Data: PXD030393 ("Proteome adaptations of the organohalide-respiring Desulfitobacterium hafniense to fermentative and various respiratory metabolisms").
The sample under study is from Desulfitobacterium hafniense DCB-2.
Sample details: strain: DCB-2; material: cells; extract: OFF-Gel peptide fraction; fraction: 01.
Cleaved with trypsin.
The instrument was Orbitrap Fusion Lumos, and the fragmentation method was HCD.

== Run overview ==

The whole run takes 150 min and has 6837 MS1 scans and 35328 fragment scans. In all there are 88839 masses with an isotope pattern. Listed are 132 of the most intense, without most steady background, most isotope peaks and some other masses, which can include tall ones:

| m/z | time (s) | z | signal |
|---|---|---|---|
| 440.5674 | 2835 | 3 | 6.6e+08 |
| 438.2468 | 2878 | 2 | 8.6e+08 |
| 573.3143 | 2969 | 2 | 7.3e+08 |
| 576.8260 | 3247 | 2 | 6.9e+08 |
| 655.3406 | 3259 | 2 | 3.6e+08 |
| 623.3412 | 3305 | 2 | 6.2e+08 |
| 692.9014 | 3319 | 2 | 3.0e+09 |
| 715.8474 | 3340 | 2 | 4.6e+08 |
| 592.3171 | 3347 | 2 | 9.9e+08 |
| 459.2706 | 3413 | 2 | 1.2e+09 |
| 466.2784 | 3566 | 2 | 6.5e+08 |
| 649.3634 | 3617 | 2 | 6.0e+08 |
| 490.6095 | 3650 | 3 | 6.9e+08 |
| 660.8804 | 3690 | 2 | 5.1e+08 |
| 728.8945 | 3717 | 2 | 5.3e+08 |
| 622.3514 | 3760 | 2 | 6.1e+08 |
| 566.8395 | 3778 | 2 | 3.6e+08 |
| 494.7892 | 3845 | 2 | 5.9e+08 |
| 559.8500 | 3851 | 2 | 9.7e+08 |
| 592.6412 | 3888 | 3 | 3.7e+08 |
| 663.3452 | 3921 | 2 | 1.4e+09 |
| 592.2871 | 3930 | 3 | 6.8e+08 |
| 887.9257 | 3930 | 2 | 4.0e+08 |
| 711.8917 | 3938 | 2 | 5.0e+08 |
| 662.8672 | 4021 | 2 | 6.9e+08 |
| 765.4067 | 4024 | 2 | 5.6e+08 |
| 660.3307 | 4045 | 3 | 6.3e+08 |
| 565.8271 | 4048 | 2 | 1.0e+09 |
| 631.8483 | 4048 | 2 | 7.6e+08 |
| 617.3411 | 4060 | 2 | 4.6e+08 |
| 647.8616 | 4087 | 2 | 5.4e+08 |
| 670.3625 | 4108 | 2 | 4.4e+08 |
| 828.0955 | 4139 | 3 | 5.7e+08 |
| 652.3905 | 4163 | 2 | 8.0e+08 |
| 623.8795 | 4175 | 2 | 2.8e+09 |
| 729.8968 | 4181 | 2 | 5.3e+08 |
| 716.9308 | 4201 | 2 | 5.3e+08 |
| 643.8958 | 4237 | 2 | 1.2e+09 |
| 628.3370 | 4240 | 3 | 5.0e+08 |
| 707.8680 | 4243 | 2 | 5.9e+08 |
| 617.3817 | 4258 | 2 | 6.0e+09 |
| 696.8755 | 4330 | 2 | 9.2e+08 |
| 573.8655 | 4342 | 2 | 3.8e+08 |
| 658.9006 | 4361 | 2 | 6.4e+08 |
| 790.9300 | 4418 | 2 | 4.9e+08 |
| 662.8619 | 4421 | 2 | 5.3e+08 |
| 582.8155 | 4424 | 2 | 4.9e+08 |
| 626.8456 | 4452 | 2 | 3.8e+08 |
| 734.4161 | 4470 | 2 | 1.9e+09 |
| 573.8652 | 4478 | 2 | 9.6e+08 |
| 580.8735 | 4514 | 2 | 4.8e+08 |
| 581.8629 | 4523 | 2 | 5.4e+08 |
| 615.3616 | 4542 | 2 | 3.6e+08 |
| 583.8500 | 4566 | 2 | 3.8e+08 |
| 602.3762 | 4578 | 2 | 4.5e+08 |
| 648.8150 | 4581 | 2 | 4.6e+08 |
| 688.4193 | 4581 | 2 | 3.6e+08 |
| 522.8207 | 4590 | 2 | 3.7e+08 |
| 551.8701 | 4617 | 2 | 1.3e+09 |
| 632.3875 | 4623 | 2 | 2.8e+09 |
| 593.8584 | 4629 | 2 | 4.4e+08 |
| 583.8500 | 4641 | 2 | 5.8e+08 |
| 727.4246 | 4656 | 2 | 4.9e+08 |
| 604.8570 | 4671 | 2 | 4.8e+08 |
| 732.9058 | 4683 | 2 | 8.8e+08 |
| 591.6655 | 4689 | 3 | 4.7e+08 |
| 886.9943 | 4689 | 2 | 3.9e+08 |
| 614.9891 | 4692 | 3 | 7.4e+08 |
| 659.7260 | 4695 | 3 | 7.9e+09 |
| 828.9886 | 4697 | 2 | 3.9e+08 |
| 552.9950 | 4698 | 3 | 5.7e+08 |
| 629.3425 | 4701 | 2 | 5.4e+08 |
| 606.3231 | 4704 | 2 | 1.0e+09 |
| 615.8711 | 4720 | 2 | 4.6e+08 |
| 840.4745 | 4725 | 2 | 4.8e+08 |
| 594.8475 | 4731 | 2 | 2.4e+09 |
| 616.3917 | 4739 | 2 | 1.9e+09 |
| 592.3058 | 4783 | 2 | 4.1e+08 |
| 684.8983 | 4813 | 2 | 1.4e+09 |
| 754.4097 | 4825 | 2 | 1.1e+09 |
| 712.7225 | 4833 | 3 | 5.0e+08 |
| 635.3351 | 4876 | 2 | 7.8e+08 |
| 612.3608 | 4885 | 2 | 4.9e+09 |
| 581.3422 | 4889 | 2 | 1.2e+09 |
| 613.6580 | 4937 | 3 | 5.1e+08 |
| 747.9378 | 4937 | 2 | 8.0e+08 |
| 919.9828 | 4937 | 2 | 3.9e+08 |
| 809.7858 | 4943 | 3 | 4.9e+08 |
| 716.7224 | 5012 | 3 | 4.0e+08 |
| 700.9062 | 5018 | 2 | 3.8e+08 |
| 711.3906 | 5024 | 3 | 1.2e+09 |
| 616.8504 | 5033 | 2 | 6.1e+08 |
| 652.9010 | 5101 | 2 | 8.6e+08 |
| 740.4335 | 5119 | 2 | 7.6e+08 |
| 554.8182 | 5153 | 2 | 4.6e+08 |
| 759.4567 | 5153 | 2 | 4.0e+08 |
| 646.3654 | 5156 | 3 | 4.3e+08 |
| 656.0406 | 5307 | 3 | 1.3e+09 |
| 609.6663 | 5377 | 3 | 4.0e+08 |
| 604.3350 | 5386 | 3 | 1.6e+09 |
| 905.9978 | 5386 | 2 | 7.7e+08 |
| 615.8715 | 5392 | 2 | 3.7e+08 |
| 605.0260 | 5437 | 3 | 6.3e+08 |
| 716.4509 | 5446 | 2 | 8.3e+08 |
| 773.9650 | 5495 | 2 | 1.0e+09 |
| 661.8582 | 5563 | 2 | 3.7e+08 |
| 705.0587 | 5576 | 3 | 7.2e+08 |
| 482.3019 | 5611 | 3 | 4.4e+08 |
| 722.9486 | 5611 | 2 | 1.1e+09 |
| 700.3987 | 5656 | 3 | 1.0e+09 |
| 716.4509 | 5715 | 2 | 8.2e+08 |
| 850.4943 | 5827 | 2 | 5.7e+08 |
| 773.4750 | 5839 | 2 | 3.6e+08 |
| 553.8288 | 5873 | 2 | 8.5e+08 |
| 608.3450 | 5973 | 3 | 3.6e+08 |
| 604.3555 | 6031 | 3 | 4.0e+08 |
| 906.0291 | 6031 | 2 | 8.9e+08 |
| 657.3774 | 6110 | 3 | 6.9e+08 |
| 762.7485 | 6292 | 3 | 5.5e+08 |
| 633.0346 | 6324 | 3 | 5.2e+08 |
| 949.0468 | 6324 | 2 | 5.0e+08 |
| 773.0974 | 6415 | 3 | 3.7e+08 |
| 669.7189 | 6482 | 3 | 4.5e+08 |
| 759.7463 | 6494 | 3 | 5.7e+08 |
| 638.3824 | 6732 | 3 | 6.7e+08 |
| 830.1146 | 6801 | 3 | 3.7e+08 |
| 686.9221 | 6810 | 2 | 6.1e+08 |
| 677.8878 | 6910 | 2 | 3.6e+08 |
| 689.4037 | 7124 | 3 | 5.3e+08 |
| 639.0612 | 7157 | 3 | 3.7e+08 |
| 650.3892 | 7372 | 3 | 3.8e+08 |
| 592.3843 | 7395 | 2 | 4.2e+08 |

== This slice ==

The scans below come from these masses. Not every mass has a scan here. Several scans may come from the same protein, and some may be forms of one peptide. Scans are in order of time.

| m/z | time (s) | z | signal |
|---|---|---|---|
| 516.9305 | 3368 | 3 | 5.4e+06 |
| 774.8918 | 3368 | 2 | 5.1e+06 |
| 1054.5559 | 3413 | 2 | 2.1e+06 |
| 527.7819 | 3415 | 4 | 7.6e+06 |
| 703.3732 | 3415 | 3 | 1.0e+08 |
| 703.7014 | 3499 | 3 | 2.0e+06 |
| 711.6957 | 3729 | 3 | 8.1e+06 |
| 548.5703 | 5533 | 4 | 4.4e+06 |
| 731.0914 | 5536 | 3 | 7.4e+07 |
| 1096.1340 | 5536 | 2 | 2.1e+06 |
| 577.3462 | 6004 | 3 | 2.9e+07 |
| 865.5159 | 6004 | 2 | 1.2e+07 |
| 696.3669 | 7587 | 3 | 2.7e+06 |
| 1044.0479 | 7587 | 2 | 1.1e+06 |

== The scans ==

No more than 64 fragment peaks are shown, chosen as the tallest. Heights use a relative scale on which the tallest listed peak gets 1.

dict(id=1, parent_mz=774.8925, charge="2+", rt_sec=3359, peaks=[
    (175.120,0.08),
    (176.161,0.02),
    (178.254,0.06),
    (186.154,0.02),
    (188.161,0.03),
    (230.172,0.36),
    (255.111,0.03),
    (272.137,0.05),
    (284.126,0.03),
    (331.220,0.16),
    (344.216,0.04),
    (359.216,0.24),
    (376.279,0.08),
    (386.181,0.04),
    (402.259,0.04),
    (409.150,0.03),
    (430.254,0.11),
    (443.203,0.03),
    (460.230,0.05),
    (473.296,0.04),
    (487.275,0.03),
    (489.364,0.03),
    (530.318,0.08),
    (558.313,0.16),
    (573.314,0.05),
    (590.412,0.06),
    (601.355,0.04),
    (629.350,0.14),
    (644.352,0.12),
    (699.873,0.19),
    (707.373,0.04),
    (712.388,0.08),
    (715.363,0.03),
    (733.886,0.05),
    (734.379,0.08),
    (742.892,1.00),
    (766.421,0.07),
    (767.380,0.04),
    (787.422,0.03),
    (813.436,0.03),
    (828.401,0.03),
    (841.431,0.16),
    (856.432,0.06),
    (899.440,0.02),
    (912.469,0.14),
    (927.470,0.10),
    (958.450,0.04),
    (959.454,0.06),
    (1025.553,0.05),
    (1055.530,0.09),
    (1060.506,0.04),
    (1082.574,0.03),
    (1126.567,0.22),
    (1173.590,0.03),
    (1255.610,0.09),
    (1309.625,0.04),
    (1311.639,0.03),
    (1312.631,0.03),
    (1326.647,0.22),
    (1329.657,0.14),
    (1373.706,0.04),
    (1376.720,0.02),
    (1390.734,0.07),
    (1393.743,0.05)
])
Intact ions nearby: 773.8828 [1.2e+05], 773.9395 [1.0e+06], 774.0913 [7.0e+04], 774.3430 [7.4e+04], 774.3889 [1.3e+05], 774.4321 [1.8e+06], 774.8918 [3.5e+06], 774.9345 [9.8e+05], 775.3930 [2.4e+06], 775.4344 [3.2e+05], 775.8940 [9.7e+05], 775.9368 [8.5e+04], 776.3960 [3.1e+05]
Annotation: y1 = 175.120, whole tag = 230.172, y2-NH3 = 272.137, a1 = 331.220, b1 = 359.216, y3-NH3 = 386.181, a2 = 402.259, b2 = 430.254, y4-NH3 = 443.203, y4 = 460.230, a3 = 530.318, b3 = 558.313, y5 = 573.314, a4 = 601.355, b4 = 629.350, y6 = 644.352, b5-CH4SO = 712.388, parent-CH4SO 2+ = 742.892, b6-CH4SO = 841.431, y8-CH4SO = 856.432, b7-CH4SO = 912.469, y9-CH4SO = 927.470, b7-H2O = 958.450, b8-CH4SO = 1025.553, y10-CH4SO = 1055.530, b9-CH4SO = 1082.574, y11-CH4SO = 1126.567
Peptide candidates:
  [+229.1629]-EAQAM[+15.9949]EALGNNR (0.99)

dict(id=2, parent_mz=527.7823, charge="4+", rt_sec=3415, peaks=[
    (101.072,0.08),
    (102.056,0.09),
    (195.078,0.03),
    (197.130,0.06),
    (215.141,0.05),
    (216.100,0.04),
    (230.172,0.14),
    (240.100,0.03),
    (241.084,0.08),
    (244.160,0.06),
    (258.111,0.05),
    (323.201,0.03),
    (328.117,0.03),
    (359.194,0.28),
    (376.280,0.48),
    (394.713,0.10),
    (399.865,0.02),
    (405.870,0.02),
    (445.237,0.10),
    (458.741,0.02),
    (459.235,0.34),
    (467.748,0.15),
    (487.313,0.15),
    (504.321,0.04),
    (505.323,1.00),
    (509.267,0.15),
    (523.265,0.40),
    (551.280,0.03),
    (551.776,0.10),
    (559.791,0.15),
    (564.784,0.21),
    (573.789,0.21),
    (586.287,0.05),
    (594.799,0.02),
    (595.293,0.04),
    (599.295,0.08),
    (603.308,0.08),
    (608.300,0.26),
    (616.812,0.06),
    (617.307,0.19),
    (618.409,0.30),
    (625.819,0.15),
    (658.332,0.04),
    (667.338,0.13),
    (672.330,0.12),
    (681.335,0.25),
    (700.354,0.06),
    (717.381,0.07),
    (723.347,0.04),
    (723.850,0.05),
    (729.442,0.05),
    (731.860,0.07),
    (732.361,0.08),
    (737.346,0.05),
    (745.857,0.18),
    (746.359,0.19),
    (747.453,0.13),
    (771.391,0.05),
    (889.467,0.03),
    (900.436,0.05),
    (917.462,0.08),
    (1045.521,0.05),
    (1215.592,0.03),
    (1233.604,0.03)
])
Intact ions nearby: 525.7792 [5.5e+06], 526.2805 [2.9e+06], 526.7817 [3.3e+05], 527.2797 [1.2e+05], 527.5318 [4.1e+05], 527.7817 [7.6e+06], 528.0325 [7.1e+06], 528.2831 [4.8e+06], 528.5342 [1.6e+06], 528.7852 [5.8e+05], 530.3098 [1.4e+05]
Annotation: immonium Q = 101.072, immonium E = 102.056, internal SQ = 216.100, whole tag = 230.172, internal EQ-H2O = 240.100, y2-H2O 2+ = 244.160, internal EQ = 258.111, b4 2+ = 359.194, y1 = 376.280, b5 2+ = 394.713, b6 2+ = 459.235, y2-H2O = 487.313, y2 = 505.323, b7 2+ = 523.265, b8-H2O 2+ = 564.784, b8 2+ = 573.789, b9-H2O 2+ = 608.300, b9 2+ = 617.307, y3 = 618.409, b10-H2O 2+ = 672.330, b10 2+ = 681.335, b4-NH3 = 700.354, b4 = 717.381, y4-H2O = 729.442, b11-NH3 2+ = 737.346, b11 2+ = 745.857, b11 2+ 13C = 746.359, y4 = 747.453, b5-NH3 = 771.391, a6 = 889.467, b6-NH3 = 900.436, b6 = 917.462, b7 = 1045.521, b9-H2O = 1215.592, b9 = 1233.604
Peptide candidates:
  [+229.1629]-SREDAEQTSQEIEK[+229.1629] (0.99)

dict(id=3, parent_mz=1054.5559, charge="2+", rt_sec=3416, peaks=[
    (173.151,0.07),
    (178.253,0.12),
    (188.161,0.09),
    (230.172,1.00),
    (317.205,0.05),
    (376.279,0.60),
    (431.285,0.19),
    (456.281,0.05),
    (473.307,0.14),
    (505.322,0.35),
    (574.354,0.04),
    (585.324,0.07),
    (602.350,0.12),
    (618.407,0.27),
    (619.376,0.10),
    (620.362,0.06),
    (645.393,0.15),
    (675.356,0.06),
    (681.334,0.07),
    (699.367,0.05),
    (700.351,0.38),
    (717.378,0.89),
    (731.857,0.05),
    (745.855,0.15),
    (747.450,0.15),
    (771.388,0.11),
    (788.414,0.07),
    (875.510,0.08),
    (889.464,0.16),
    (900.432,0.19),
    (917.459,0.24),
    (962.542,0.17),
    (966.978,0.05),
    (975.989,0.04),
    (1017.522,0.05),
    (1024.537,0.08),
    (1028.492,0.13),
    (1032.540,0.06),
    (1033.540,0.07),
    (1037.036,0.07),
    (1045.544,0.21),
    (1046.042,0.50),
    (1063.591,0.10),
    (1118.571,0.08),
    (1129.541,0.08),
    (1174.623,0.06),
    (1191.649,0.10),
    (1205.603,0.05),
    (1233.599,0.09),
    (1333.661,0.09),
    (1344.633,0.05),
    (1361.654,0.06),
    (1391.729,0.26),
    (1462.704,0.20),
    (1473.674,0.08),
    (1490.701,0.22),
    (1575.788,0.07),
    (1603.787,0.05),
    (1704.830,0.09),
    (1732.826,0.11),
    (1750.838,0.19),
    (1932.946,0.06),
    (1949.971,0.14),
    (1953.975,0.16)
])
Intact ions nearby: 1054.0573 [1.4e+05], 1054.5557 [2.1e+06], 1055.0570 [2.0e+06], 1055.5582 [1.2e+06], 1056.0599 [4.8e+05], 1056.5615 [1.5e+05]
Same neutral mass as scan 2, at another charge and at about the same time. The peaks in common include scan 2's b6, b9, b10 2+, b11 2+, y1, y2, y3 and y4.
Annotation: whole tag = 230.172, b1 = 317.205, y1 = 376.279, b2-NH3 = 456.281, b2 = 473.307, y2 = 505.322, a3 = 574.354, b3-NH3 = 585.324, b3 = 602.350, y3 = 618.407, b10 2+ = 681.334, b4-H2O = 699.367, b4-NH3 = 700.351, b4 = 717.378, b11 2+ = 745.855, y4 = 747.450, b5-NH3 = 771.388, b5 = 788.414, y5 = 875.510, a6 = 889.464, b6-NH3 = 900.432, b6 = 917.459, y6 = 962.542, b7-NH3 = 1028.492, parent-H2O 2+ = 1045.544, parent-NH3 2+ = 1046.042, y7 = 1063.591, b8-NH3 = 1129.541, y8-NH3 = 1174.623, y8 = 1191.649, a9 = 1205.603, b9 = 1233.599, a10 = 1333.661, b10-NH3 = 1344.633, b10 = 1361.654, y10 = 1391.729, a11 = 1462.704, b11-NH3 = 1473.674, b11 = 1490.701, a12 = 1575.788, b12 = 1603.787, a13 = 1704.830, b13 = 1732.826
Peptide candidates:
  [+229.1629]-SREDAEQTSQEIEK[+229.1629] (0.99)

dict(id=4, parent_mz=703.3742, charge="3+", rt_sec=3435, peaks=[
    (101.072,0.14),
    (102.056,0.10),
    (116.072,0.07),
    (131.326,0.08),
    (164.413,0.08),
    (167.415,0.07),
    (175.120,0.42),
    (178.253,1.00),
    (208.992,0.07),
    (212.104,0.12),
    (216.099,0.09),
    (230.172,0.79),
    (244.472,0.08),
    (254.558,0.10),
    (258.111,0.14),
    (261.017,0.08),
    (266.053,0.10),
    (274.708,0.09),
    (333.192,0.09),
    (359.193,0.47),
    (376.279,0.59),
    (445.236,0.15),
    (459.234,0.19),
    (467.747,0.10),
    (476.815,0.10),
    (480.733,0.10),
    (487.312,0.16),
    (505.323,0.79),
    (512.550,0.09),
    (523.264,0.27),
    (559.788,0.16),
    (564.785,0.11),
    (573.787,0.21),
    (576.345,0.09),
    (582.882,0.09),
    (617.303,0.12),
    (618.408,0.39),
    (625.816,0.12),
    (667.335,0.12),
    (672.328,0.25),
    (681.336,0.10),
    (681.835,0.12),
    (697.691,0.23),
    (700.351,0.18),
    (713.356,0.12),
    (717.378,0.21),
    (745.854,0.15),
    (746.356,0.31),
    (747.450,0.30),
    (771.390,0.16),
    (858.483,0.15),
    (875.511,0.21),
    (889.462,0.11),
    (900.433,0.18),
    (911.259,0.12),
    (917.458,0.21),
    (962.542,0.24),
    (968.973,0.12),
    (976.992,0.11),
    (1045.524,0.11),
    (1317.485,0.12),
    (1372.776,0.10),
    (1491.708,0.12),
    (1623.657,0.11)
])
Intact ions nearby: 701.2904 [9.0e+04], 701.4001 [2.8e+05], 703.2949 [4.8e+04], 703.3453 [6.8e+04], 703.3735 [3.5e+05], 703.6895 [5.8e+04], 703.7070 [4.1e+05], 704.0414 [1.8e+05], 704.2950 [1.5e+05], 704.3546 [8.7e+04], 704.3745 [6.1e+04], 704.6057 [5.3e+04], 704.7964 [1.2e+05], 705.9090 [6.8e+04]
Same neutral mass as scan 2, in a different charge state and at about the same time. Shared peaks include that scan's b8 2+, b9 2+, b10 2+, b11 2+, y1, y2, y3 and y4.
Annotation: immonium Q = 101.072, immonium E = 102.056, internal SQ = 216.099, whole tag = 230.172, internal EQ = 258.111, b4 2+ = 359.193, y1 = 376.279, b6 2+ = 459.234, y2-H2O = 487.312, y2 = 505.323, b7 2+ = 523.264, b8-H2O 2+ = 564.785, b8 2+ = 573.787, b9 2+ = 617.303, y3 = 618.408, b10-H2O 2+ = 672.328, b10 2+ = 681.336, b10 2+ 13C = 681.835, parent-NH3 3+ = 697.691, b4-NH3 = 700.351, b4 = 717.378, b11 2+ = 745.854, y4 = 747.450, b5-NH3 = 771.390, y5-NH3 = 858.483, y5 = 875.511, a6 = 889.462, b6-NH3 = 900.433, b6 = 917.458, y6 = 962.542, b7 = 1045.524
Peptide candidates:
  [+229.1629]-SREDAEQTSQEIEK[+229.1629] (0.99)

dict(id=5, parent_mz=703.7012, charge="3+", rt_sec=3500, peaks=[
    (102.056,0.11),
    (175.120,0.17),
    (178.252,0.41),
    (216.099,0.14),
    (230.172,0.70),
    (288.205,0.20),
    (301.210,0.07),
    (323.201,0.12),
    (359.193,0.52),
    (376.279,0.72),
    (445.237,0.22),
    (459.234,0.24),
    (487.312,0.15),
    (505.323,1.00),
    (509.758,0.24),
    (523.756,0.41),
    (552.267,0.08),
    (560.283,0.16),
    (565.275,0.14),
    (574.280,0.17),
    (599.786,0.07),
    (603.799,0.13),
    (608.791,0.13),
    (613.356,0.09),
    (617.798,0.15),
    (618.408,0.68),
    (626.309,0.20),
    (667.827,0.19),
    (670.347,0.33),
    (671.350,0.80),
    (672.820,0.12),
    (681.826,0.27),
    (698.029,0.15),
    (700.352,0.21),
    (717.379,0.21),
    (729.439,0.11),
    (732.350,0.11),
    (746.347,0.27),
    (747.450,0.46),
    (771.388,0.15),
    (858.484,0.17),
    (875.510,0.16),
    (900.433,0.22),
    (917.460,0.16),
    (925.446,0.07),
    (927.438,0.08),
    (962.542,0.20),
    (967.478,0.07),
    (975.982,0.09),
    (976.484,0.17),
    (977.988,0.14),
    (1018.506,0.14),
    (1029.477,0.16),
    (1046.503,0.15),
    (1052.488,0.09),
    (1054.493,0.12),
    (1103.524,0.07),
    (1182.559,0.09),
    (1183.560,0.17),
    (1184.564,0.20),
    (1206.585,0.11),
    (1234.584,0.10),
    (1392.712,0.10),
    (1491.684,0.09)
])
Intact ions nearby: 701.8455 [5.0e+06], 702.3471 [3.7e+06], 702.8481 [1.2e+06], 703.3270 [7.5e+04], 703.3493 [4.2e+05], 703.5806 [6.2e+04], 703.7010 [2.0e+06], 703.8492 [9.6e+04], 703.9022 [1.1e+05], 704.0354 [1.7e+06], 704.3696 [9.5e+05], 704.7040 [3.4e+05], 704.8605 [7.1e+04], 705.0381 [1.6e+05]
Against scan 4, this peptide measures about 0.98 Da heavier. Shared peaks include that scan's b6, b6 2+, y1, y2, y3, y4, y5 and y6. Moved by the same mass, divided by the ion's charge: scan 4's b7 to 1046.503, b7 2+ to 523.756, b8 2+ to 574.280, b9 2+ to 617.798, b10 2+ to 681.826.
Annotation: immonium E = 102.056, internal SQ = 216.099, whole tag = 230.172, b4 2+ = 359.193, y1 = 376.279, b6 2+ = 459.234, y2-H2O = 487.312, y2 = 505.323, b7 2+ = 523.756, b8-H2O 2+ = 565.275, b8 2+ = 574.280, b9-H2O 2+ = 608.791, b9 2+ = 617.798, y3 = 618.408, b10-H2O 2+ = 672.820, b10 2+ = 681.826, parent-NH3 3+ = 698.029, b4-NH3 = 700.352, b4 = 717.379, y4-H2O = 729.439, b11 2+ = 746.347, y4 = 747.450, b5-NH3 = 771.388, y5-NH3 = 858.484, y5 = 875.510, b6-NH3 = 900.433, b6 = 917.460, y6 = 962.542, a7 = 1018.506, b7-NH3 = 1029.477, b7 = 1046.503, a9 = 1206.585, b9 = 1234.584, y10 = 1392.712, b11 = 1491.684
Peptide candidates:
  [+229.1629]-SREDAEQ[+0.9840]TSQEIEK[+229.1629] (0.99)

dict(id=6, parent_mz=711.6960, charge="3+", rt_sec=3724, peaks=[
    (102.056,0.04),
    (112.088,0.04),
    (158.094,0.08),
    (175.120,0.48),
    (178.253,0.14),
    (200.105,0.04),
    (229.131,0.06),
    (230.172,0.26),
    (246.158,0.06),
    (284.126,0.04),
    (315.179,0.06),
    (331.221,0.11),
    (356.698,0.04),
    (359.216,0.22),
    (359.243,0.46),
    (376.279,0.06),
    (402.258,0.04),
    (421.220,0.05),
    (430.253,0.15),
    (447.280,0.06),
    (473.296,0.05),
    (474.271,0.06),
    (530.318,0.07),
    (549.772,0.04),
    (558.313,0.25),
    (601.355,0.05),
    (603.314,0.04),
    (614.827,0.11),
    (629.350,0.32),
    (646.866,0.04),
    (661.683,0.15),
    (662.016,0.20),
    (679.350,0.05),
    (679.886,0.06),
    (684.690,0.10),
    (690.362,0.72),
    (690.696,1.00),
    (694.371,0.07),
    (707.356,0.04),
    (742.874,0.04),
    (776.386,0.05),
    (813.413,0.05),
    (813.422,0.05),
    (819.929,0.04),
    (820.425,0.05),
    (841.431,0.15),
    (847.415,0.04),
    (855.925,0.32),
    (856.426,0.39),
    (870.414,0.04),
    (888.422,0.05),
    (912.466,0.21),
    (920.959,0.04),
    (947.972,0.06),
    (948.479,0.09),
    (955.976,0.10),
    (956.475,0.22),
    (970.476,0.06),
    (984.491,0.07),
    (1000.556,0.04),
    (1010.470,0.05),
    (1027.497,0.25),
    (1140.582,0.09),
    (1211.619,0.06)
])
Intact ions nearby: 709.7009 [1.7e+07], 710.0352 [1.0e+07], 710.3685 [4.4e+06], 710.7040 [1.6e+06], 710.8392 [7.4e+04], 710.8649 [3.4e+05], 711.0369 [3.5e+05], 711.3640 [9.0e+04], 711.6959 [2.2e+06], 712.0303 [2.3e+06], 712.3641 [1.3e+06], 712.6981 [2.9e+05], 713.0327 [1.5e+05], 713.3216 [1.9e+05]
Compared with scan 1, this peptide measures about 584.30 Da heavier. Shared peaks include that scan's b1, b2, b3, b4 and y1.
Annotation: immonium E = 102.056, immonium R-NH3 = 112.088, y1-NH3 = 158.094, y1 = 175.120, internal AQ = 200.105, y2-NH3 = 229.131, whole tag = 230.172, y2 = 246.158, a1 = 331.221, b1 = 359.216, y3 = 359.243, a2 = 402.258, b2 = 430.253, y4 = 474.271, a3 = 530.318, b3 = 558.313, a4 = 601.355, y5 = 603.314, y11 2+ = 614.827, b4 = 629.350, y12 2+ = 679.350, parent-CH4SO 3+ = 690.362, parent-CH4SO 3+ 13C = 690.696, b5 = 776.386, b6-CH4SO = 841.431, y7-NH3 = 856.426, b7-CH4SO = 912.466, y8-NH3 = 970.476, y9-NH3 = 1027.497, y10-NH3 = 1140.582, y11-NH3 = 1211.619
Peptide candidates:
  [+229.1629]-EAQAM[+15.9949]EALGNNREDLAR (0.99)

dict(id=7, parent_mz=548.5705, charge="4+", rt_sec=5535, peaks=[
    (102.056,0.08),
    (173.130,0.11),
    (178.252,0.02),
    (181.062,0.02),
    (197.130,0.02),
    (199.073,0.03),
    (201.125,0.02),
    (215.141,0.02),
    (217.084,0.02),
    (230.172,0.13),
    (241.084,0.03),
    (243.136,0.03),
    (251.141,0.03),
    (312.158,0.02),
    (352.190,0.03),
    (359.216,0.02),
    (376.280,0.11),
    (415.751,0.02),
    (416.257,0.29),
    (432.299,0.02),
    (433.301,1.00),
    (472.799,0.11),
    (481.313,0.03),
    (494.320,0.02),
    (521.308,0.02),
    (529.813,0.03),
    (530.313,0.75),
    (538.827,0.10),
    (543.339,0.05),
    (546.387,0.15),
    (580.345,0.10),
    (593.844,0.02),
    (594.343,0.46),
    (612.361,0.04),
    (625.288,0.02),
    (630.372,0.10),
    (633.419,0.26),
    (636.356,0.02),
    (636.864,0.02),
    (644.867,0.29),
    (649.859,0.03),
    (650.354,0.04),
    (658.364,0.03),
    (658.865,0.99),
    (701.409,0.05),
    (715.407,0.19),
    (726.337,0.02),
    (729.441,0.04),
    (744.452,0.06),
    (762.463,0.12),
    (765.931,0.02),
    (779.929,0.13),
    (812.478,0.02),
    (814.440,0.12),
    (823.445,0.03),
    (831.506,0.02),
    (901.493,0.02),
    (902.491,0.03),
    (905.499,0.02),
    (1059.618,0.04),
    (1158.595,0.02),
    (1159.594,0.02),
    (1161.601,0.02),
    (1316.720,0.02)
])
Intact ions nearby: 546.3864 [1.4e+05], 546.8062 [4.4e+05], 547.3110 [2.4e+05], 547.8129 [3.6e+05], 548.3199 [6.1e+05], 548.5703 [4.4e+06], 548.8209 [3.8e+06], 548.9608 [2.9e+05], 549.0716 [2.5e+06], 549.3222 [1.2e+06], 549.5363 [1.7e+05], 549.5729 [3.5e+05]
Annotation: immonium E = 102.056, internal SL-CO = 173.130, internal ES-H2O = 199.073, internal SL = 201.125, internal EL-CO = 215.141, internal ES = 217.084, whole tag = 230.172, internal EL = 243.136, b1 = 359.216, y1 = 376.280, b3 2+ = 416.257, y2 = 433.301, b4 2+ = 472.799, b5-H2O 2+ = 521.308, b5 2+ = 530.313, y3 = 546.387, b6 2+ = 594.343, y4 = 633.419, b7-H2O 2+ = 649.859, b7-NH3 2+ = 650.354, b7 2+ = 658.865, internal K[+229.1629]DLD = 701.409, b8 2+ = 715.407, y5-H2O = 744.452, y5 = 762.463, b9 2+ = 779.929, b10-H2O 2+ = 814.440, b10 2+ = 823.445, b3 = 831.506, b5 = 1059.618, b7 = 1316.720
Peptide candidates:
  [+229.1629]-EK[+229.1629]DLDQELESLGK[+229.1629] (0.99)

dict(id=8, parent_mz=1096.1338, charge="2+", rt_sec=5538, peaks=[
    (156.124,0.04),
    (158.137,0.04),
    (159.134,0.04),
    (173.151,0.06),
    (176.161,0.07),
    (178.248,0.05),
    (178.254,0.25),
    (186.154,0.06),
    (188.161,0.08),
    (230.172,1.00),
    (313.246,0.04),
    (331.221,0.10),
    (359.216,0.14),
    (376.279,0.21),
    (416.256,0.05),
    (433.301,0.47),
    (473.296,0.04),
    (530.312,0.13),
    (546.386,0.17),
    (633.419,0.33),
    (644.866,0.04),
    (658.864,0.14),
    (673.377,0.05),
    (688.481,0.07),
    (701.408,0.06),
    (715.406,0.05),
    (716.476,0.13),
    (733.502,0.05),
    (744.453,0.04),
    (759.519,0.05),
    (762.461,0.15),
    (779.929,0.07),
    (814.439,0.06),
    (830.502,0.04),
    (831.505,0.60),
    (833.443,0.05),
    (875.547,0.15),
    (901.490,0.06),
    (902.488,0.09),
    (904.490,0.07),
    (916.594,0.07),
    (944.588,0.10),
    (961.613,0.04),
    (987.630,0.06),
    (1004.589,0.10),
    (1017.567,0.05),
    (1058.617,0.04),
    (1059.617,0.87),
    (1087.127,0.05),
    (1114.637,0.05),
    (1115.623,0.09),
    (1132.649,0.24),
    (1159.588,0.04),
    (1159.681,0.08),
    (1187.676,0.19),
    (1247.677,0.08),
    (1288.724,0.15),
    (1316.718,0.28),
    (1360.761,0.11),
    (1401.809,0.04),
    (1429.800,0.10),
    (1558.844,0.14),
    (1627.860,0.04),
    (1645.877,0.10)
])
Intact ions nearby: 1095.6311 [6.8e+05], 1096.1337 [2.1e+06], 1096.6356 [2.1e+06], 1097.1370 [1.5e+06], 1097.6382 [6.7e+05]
Same neutral mass as scan 7, in a different charge state and at about the same time. Recurring here: scan 7's b7 2+, b8 2+, b9 2+, y1, y2, y3, y4 and y5.
Annotation: whole tag = 230.172, a1 = 331.221, b1 = 359.216, y1 = 376.279, y2 = 433.301, internal K[+229.1629]D = 473.296, y3 = 546.386, y4 = 633.419, b7 2+ = 658.864, a2 = 688.481, internal K[+229.1629]DLD = 701.408, b8 2+ = 715.406, b2 = 716.476, y5-H2O = 744.453, y5 = 762.461, b9 2+ = 779.929, b10-H2O 2+ = 814.439, b3 = 831.505, y6 = 875.547, a4 = 916.594, b4 = 944.588, y7 = 1004.589, b5 = 1059.617, parent-H2O 2+ = 1087.127, y8-H2O = 1114.637, y8-NH3 = 1115.623, y8 = 1132.649, a6 = 1159.681, b6 = 1187.676, y9 = 1247.677, a7 = 1288.724, b7 = 1316.718, y10 = 1360.761, a8 = 1401.809, b8 = 1429.800, b9 = 1558.844, b10-H2O = 1627.860, b10 = 1645.877
Peptide candidates:
  [+229.1629]-EK[+229.1629]DLDQELESLGK[+229.1629] (0.99)

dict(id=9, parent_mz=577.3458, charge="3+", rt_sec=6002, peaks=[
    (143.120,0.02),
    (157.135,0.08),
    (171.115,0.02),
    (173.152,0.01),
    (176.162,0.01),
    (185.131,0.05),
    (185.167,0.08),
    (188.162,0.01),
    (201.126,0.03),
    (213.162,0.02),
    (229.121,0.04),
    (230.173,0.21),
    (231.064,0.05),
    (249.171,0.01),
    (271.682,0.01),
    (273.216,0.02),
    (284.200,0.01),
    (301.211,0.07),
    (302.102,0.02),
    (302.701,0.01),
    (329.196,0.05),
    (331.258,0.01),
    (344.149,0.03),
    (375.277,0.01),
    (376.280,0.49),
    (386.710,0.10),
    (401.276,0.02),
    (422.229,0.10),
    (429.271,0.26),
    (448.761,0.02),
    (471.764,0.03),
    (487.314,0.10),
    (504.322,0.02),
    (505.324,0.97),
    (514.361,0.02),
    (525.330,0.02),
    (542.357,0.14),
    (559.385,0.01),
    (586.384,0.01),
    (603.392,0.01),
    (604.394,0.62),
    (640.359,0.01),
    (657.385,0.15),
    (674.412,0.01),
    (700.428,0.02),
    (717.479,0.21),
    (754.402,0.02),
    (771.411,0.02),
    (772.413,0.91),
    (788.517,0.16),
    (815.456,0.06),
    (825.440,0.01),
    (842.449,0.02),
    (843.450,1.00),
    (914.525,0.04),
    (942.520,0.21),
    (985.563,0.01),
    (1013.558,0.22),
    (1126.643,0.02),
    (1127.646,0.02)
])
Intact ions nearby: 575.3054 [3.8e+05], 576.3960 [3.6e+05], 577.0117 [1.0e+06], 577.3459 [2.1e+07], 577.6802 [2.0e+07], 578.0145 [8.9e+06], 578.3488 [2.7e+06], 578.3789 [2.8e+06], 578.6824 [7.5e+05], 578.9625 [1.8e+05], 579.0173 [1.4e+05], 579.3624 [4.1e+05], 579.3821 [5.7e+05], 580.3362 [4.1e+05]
Annotation: internal AV-CO = 143.120, internal AL-CO = 157.135, internal AV = 171.115, internal AL = 185.131, internal LV-CO = 185.167, internal LD-CO = 201.126, internal LV = 213.162, internal LD = 229.121, whole tag = 230.173, internal DD = 231.064, a1 = 273.216, internal VAL = 284.200, b1 = 301.211, internal DDA = 302.102, y3 2+ = 302.701, internal LDD = 344.149, y1 = 376.280, a2 = 401.276, b2 = 429.271, y2-H2O = 487.314, y2 = 505.324, a3 = 514.361, b3-NH3 = 525.330, b3 = 542.357, y3-H2O = 586.384, y3 = 604.394, b4-NH3 = 640.359, b4 = 657.385, y4 = 717.479, b5-H2O = 754.402, b5 = 772.413, y5 = 788.517, a6 = 815.456, b6-H2O = 825.440, b6 = 843.450, a7 = 914.525, b7 = 942.520, a8 = 985.563, b8 = 1013.558, b9 = 1126.643, b9 13C = 1127.646
Peptide candidates:
  [+229.1629]-AQLDDAVALVEK[+229.1629] (0.99)

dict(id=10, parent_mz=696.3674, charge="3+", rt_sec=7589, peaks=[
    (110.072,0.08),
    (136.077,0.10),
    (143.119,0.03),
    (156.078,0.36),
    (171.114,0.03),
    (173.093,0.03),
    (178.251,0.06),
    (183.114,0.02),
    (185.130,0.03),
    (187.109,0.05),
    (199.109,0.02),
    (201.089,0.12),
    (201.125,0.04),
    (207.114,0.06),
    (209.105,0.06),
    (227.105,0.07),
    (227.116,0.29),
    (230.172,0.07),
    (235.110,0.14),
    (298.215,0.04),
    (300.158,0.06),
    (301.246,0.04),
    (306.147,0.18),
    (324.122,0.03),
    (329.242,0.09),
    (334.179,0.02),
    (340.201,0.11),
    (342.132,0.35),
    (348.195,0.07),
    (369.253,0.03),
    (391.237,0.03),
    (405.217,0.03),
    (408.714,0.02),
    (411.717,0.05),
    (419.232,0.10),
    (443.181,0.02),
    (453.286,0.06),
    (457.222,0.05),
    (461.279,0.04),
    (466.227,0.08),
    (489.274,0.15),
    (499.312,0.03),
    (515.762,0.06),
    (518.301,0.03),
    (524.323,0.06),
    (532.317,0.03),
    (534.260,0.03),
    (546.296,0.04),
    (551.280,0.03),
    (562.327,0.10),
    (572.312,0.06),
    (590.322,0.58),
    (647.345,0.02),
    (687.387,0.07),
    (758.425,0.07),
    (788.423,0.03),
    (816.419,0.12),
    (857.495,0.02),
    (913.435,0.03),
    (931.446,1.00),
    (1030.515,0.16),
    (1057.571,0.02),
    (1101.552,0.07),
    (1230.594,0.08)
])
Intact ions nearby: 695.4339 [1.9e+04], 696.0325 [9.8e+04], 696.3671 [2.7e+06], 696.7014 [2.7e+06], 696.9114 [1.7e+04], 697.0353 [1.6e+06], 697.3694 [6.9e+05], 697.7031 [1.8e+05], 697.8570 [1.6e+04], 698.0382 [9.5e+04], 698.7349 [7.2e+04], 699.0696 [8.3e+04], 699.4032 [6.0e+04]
Annotation: immonium H = 110.072, immonium Y = 136.077, internal VA-CO = 143.119, y1 = 156.078, internal VA = 171.114, internal AE-CO = 173.093, internal AL = 185.130, internal TP = 199.109, internal AE = 201.089, internal AY-CO = 207.114, y2-H2O = 209.105, internal PE = 227.105, y2 = 227.116, whole tag = 230.172, internal AY = 235.110, internal ALI = 298.215, internal VAE = 300.158, a1 = 301.246, internal AYA = 306.147, internal PED-H2O = 324.122, b1 = 329.242, internal VAY = 334.179, y3 = 340.201, internal PED = 342.132, internal YAL = 348.195, internal ALIA = 369.253, internal VAYA = 405.217, internal AYAL = 419.232, internal TPED = 443.181, y4 = 453.286, a2 = 461.279, b2 = 489.274, y5 = 524.323, a3 = 562.327, b3-H2O = 572.312, b3 = 590.322, y6 = 687.387, y7 = 758.425, a5 = 788.423, b5 = 816.419, y8 = 857.495, b6-H2O = 913.435, b6 = 931.446, b7 = 1030.515, y10 = 1057.571, b8 = 1101.552, b9 = 1230.594
Peptide candidates:
  [+229.1629]-VC[+57.0215]TPEDVAEVAYALIAH (0.99)

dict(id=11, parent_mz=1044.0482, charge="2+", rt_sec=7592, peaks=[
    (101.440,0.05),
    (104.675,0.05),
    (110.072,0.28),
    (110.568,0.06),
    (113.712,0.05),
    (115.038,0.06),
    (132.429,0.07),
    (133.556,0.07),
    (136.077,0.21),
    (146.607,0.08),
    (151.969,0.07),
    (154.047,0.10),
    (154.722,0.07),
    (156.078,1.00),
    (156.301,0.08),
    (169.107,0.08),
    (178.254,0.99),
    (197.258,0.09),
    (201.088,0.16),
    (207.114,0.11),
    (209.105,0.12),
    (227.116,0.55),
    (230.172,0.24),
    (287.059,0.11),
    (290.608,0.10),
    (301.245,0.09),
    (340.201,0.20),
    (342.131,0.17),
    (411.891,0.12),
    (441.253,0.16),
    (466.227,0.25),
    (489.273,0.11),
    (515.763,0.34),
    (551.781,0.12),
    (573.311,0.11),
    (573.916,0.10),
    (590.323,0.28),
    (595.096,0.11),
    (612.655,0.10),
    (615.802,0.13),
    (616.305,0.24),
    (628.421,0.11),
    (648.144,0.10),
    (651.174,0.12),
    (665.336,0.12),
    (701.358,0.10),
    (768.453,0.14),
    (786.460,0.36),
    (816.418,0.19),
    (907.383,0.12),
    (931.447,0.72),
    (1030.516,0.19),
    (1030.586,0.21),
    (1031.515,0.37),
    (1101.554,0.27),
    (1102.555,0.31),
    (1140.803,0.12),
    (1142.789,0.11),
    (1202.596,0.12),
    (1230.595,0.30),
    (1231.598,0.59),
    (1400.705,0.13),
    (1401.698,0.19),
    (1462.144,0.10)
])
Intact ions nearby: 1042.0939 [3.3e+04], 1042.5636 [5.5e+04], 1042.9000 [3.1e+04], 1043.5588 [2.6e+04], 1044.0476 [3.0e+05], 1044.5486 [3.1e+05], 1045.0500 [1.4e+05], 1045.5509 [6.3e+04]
Same neutral mass as scan 10, at another charge and at about the same time. Recurring here: scan 10's b5, b6, b7, b8, b9, y1, y2 and y3.
Annotation: immonium H = 110.072, immonium Y = 136.077, y1 = 156.078, y2-H2O = 209.105, y2 = 227.116, whole tag = 230.172, a1 = 301.245, y3 = 340.201, internal PED = 342.131, b2 = 489.273, b3 = 590.323, b5 = 816.418, b6 = 931.447, b7 = 1030.516, b8 = 1101.554, b8 13C = 1102.555, a9 = 1202.596, b9 = 1230.595, b11 = 1400.705, b11 13C = 1401.698
Peptide candidates:
  [+229.1629]-VC[+57.0215]TPEDVAEVAYALIAH (0.99)

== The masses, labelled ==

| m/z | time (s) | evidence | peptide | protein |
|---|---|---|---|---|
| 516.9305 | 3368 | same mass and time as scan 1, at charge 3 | [+229.1629]-EAQAM[+15.9949]EALGNNR | Phage shock protein A, PspA (B8G2I5) |
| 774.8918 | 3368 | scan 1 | [+229.1629]-EAQAM[+15.9949]EALGNNR | Phage shock protein A, PspA (B8G2I5) |
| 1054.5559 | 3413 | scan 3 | [+229.1629]-SREDAEQTSQEIEK[+229.1629] | Short-chain dehydrogenase/reductase SDR (B8G2K9) |
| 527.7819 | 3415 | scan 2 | [+229.1629]-SREDAEQTSQEIEK[+229.1629] | Short-chain dehydrogenase/reductase SDR (B8G2K9) |
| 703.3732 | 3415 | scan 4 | [+229.1629]-SREDAEQTSQEIEK[+229.1629] | Short-chain dehydrogenase/reductase SDR (B8G2K9) |
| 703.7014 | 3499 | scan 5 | [+229.1629]-SREDAEQ[+0.9840]TSQEIEK[+229.1629] | Short-chain dehydrogenase/reductase SDR (B8G2K9) |
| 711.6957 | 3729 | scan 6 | [+229.1629]-EAQAM[+15.9949]EALGNNREDLAR | Phage shock protein A, PspA (B8G2I5) |
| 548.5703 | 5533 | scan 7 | [+229.1629]-EK[+229.1629]DLDQELESLGK[+229.1629] | Phage shock protein A, PspA (B8G2I5) |
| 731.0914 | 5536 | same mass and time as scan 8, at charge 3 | [+229.1629]-EK[+229.1629]DLDQELESLGK[+229.1629] | Phage shock protein A, PspA (B8G2I5) |
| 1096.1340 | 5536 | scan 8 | [+229.1629]-EK[+229.1629]DLDQELESLGK[+229.1629] | Phage shock protein A, PspA (B8G2I5) |
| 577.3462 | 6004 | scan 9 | [+229.1629]-AQLDDAVALVEK[+229.1629] | Phage shock protein A, PspA (B8G2I5) |
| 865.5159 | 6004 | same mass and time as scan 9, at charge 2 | [+229.1629]-AQLDDAVALVEK[+229.1629] | Phage shock protein A, PspA (B8G2I5) |
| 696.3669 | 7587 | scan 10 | [+229.1629]-VC[+57.0215]TPEDVAEVAYALIAH | Short-chain dehydrogenase/reductase SDR (B8G2K9) |
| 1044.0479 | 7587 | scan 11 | [+229.1629]-VC[+57.0215]TPEDVAEVAYALIAH | Short-chain dehydrogenase/reductase SDR (B8G2K9) |

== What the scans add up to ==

- Scans 1, 6, 7, 8 and 9: 4 peptides of Phage shock protein A, PspA (Dhaf_3317, B8G2I5). These scans cover residues 59-70, 72-88 and 190-202 of its 222 residues.
- Scans 2, 3, 4, 5, 10 and 11: 2 peptides of Short-chain dehydrogenase/reductase SDR (Dhaf_3341, B8G2K9). These scans cover residues 38-51 and 212-228 of its 245 residues.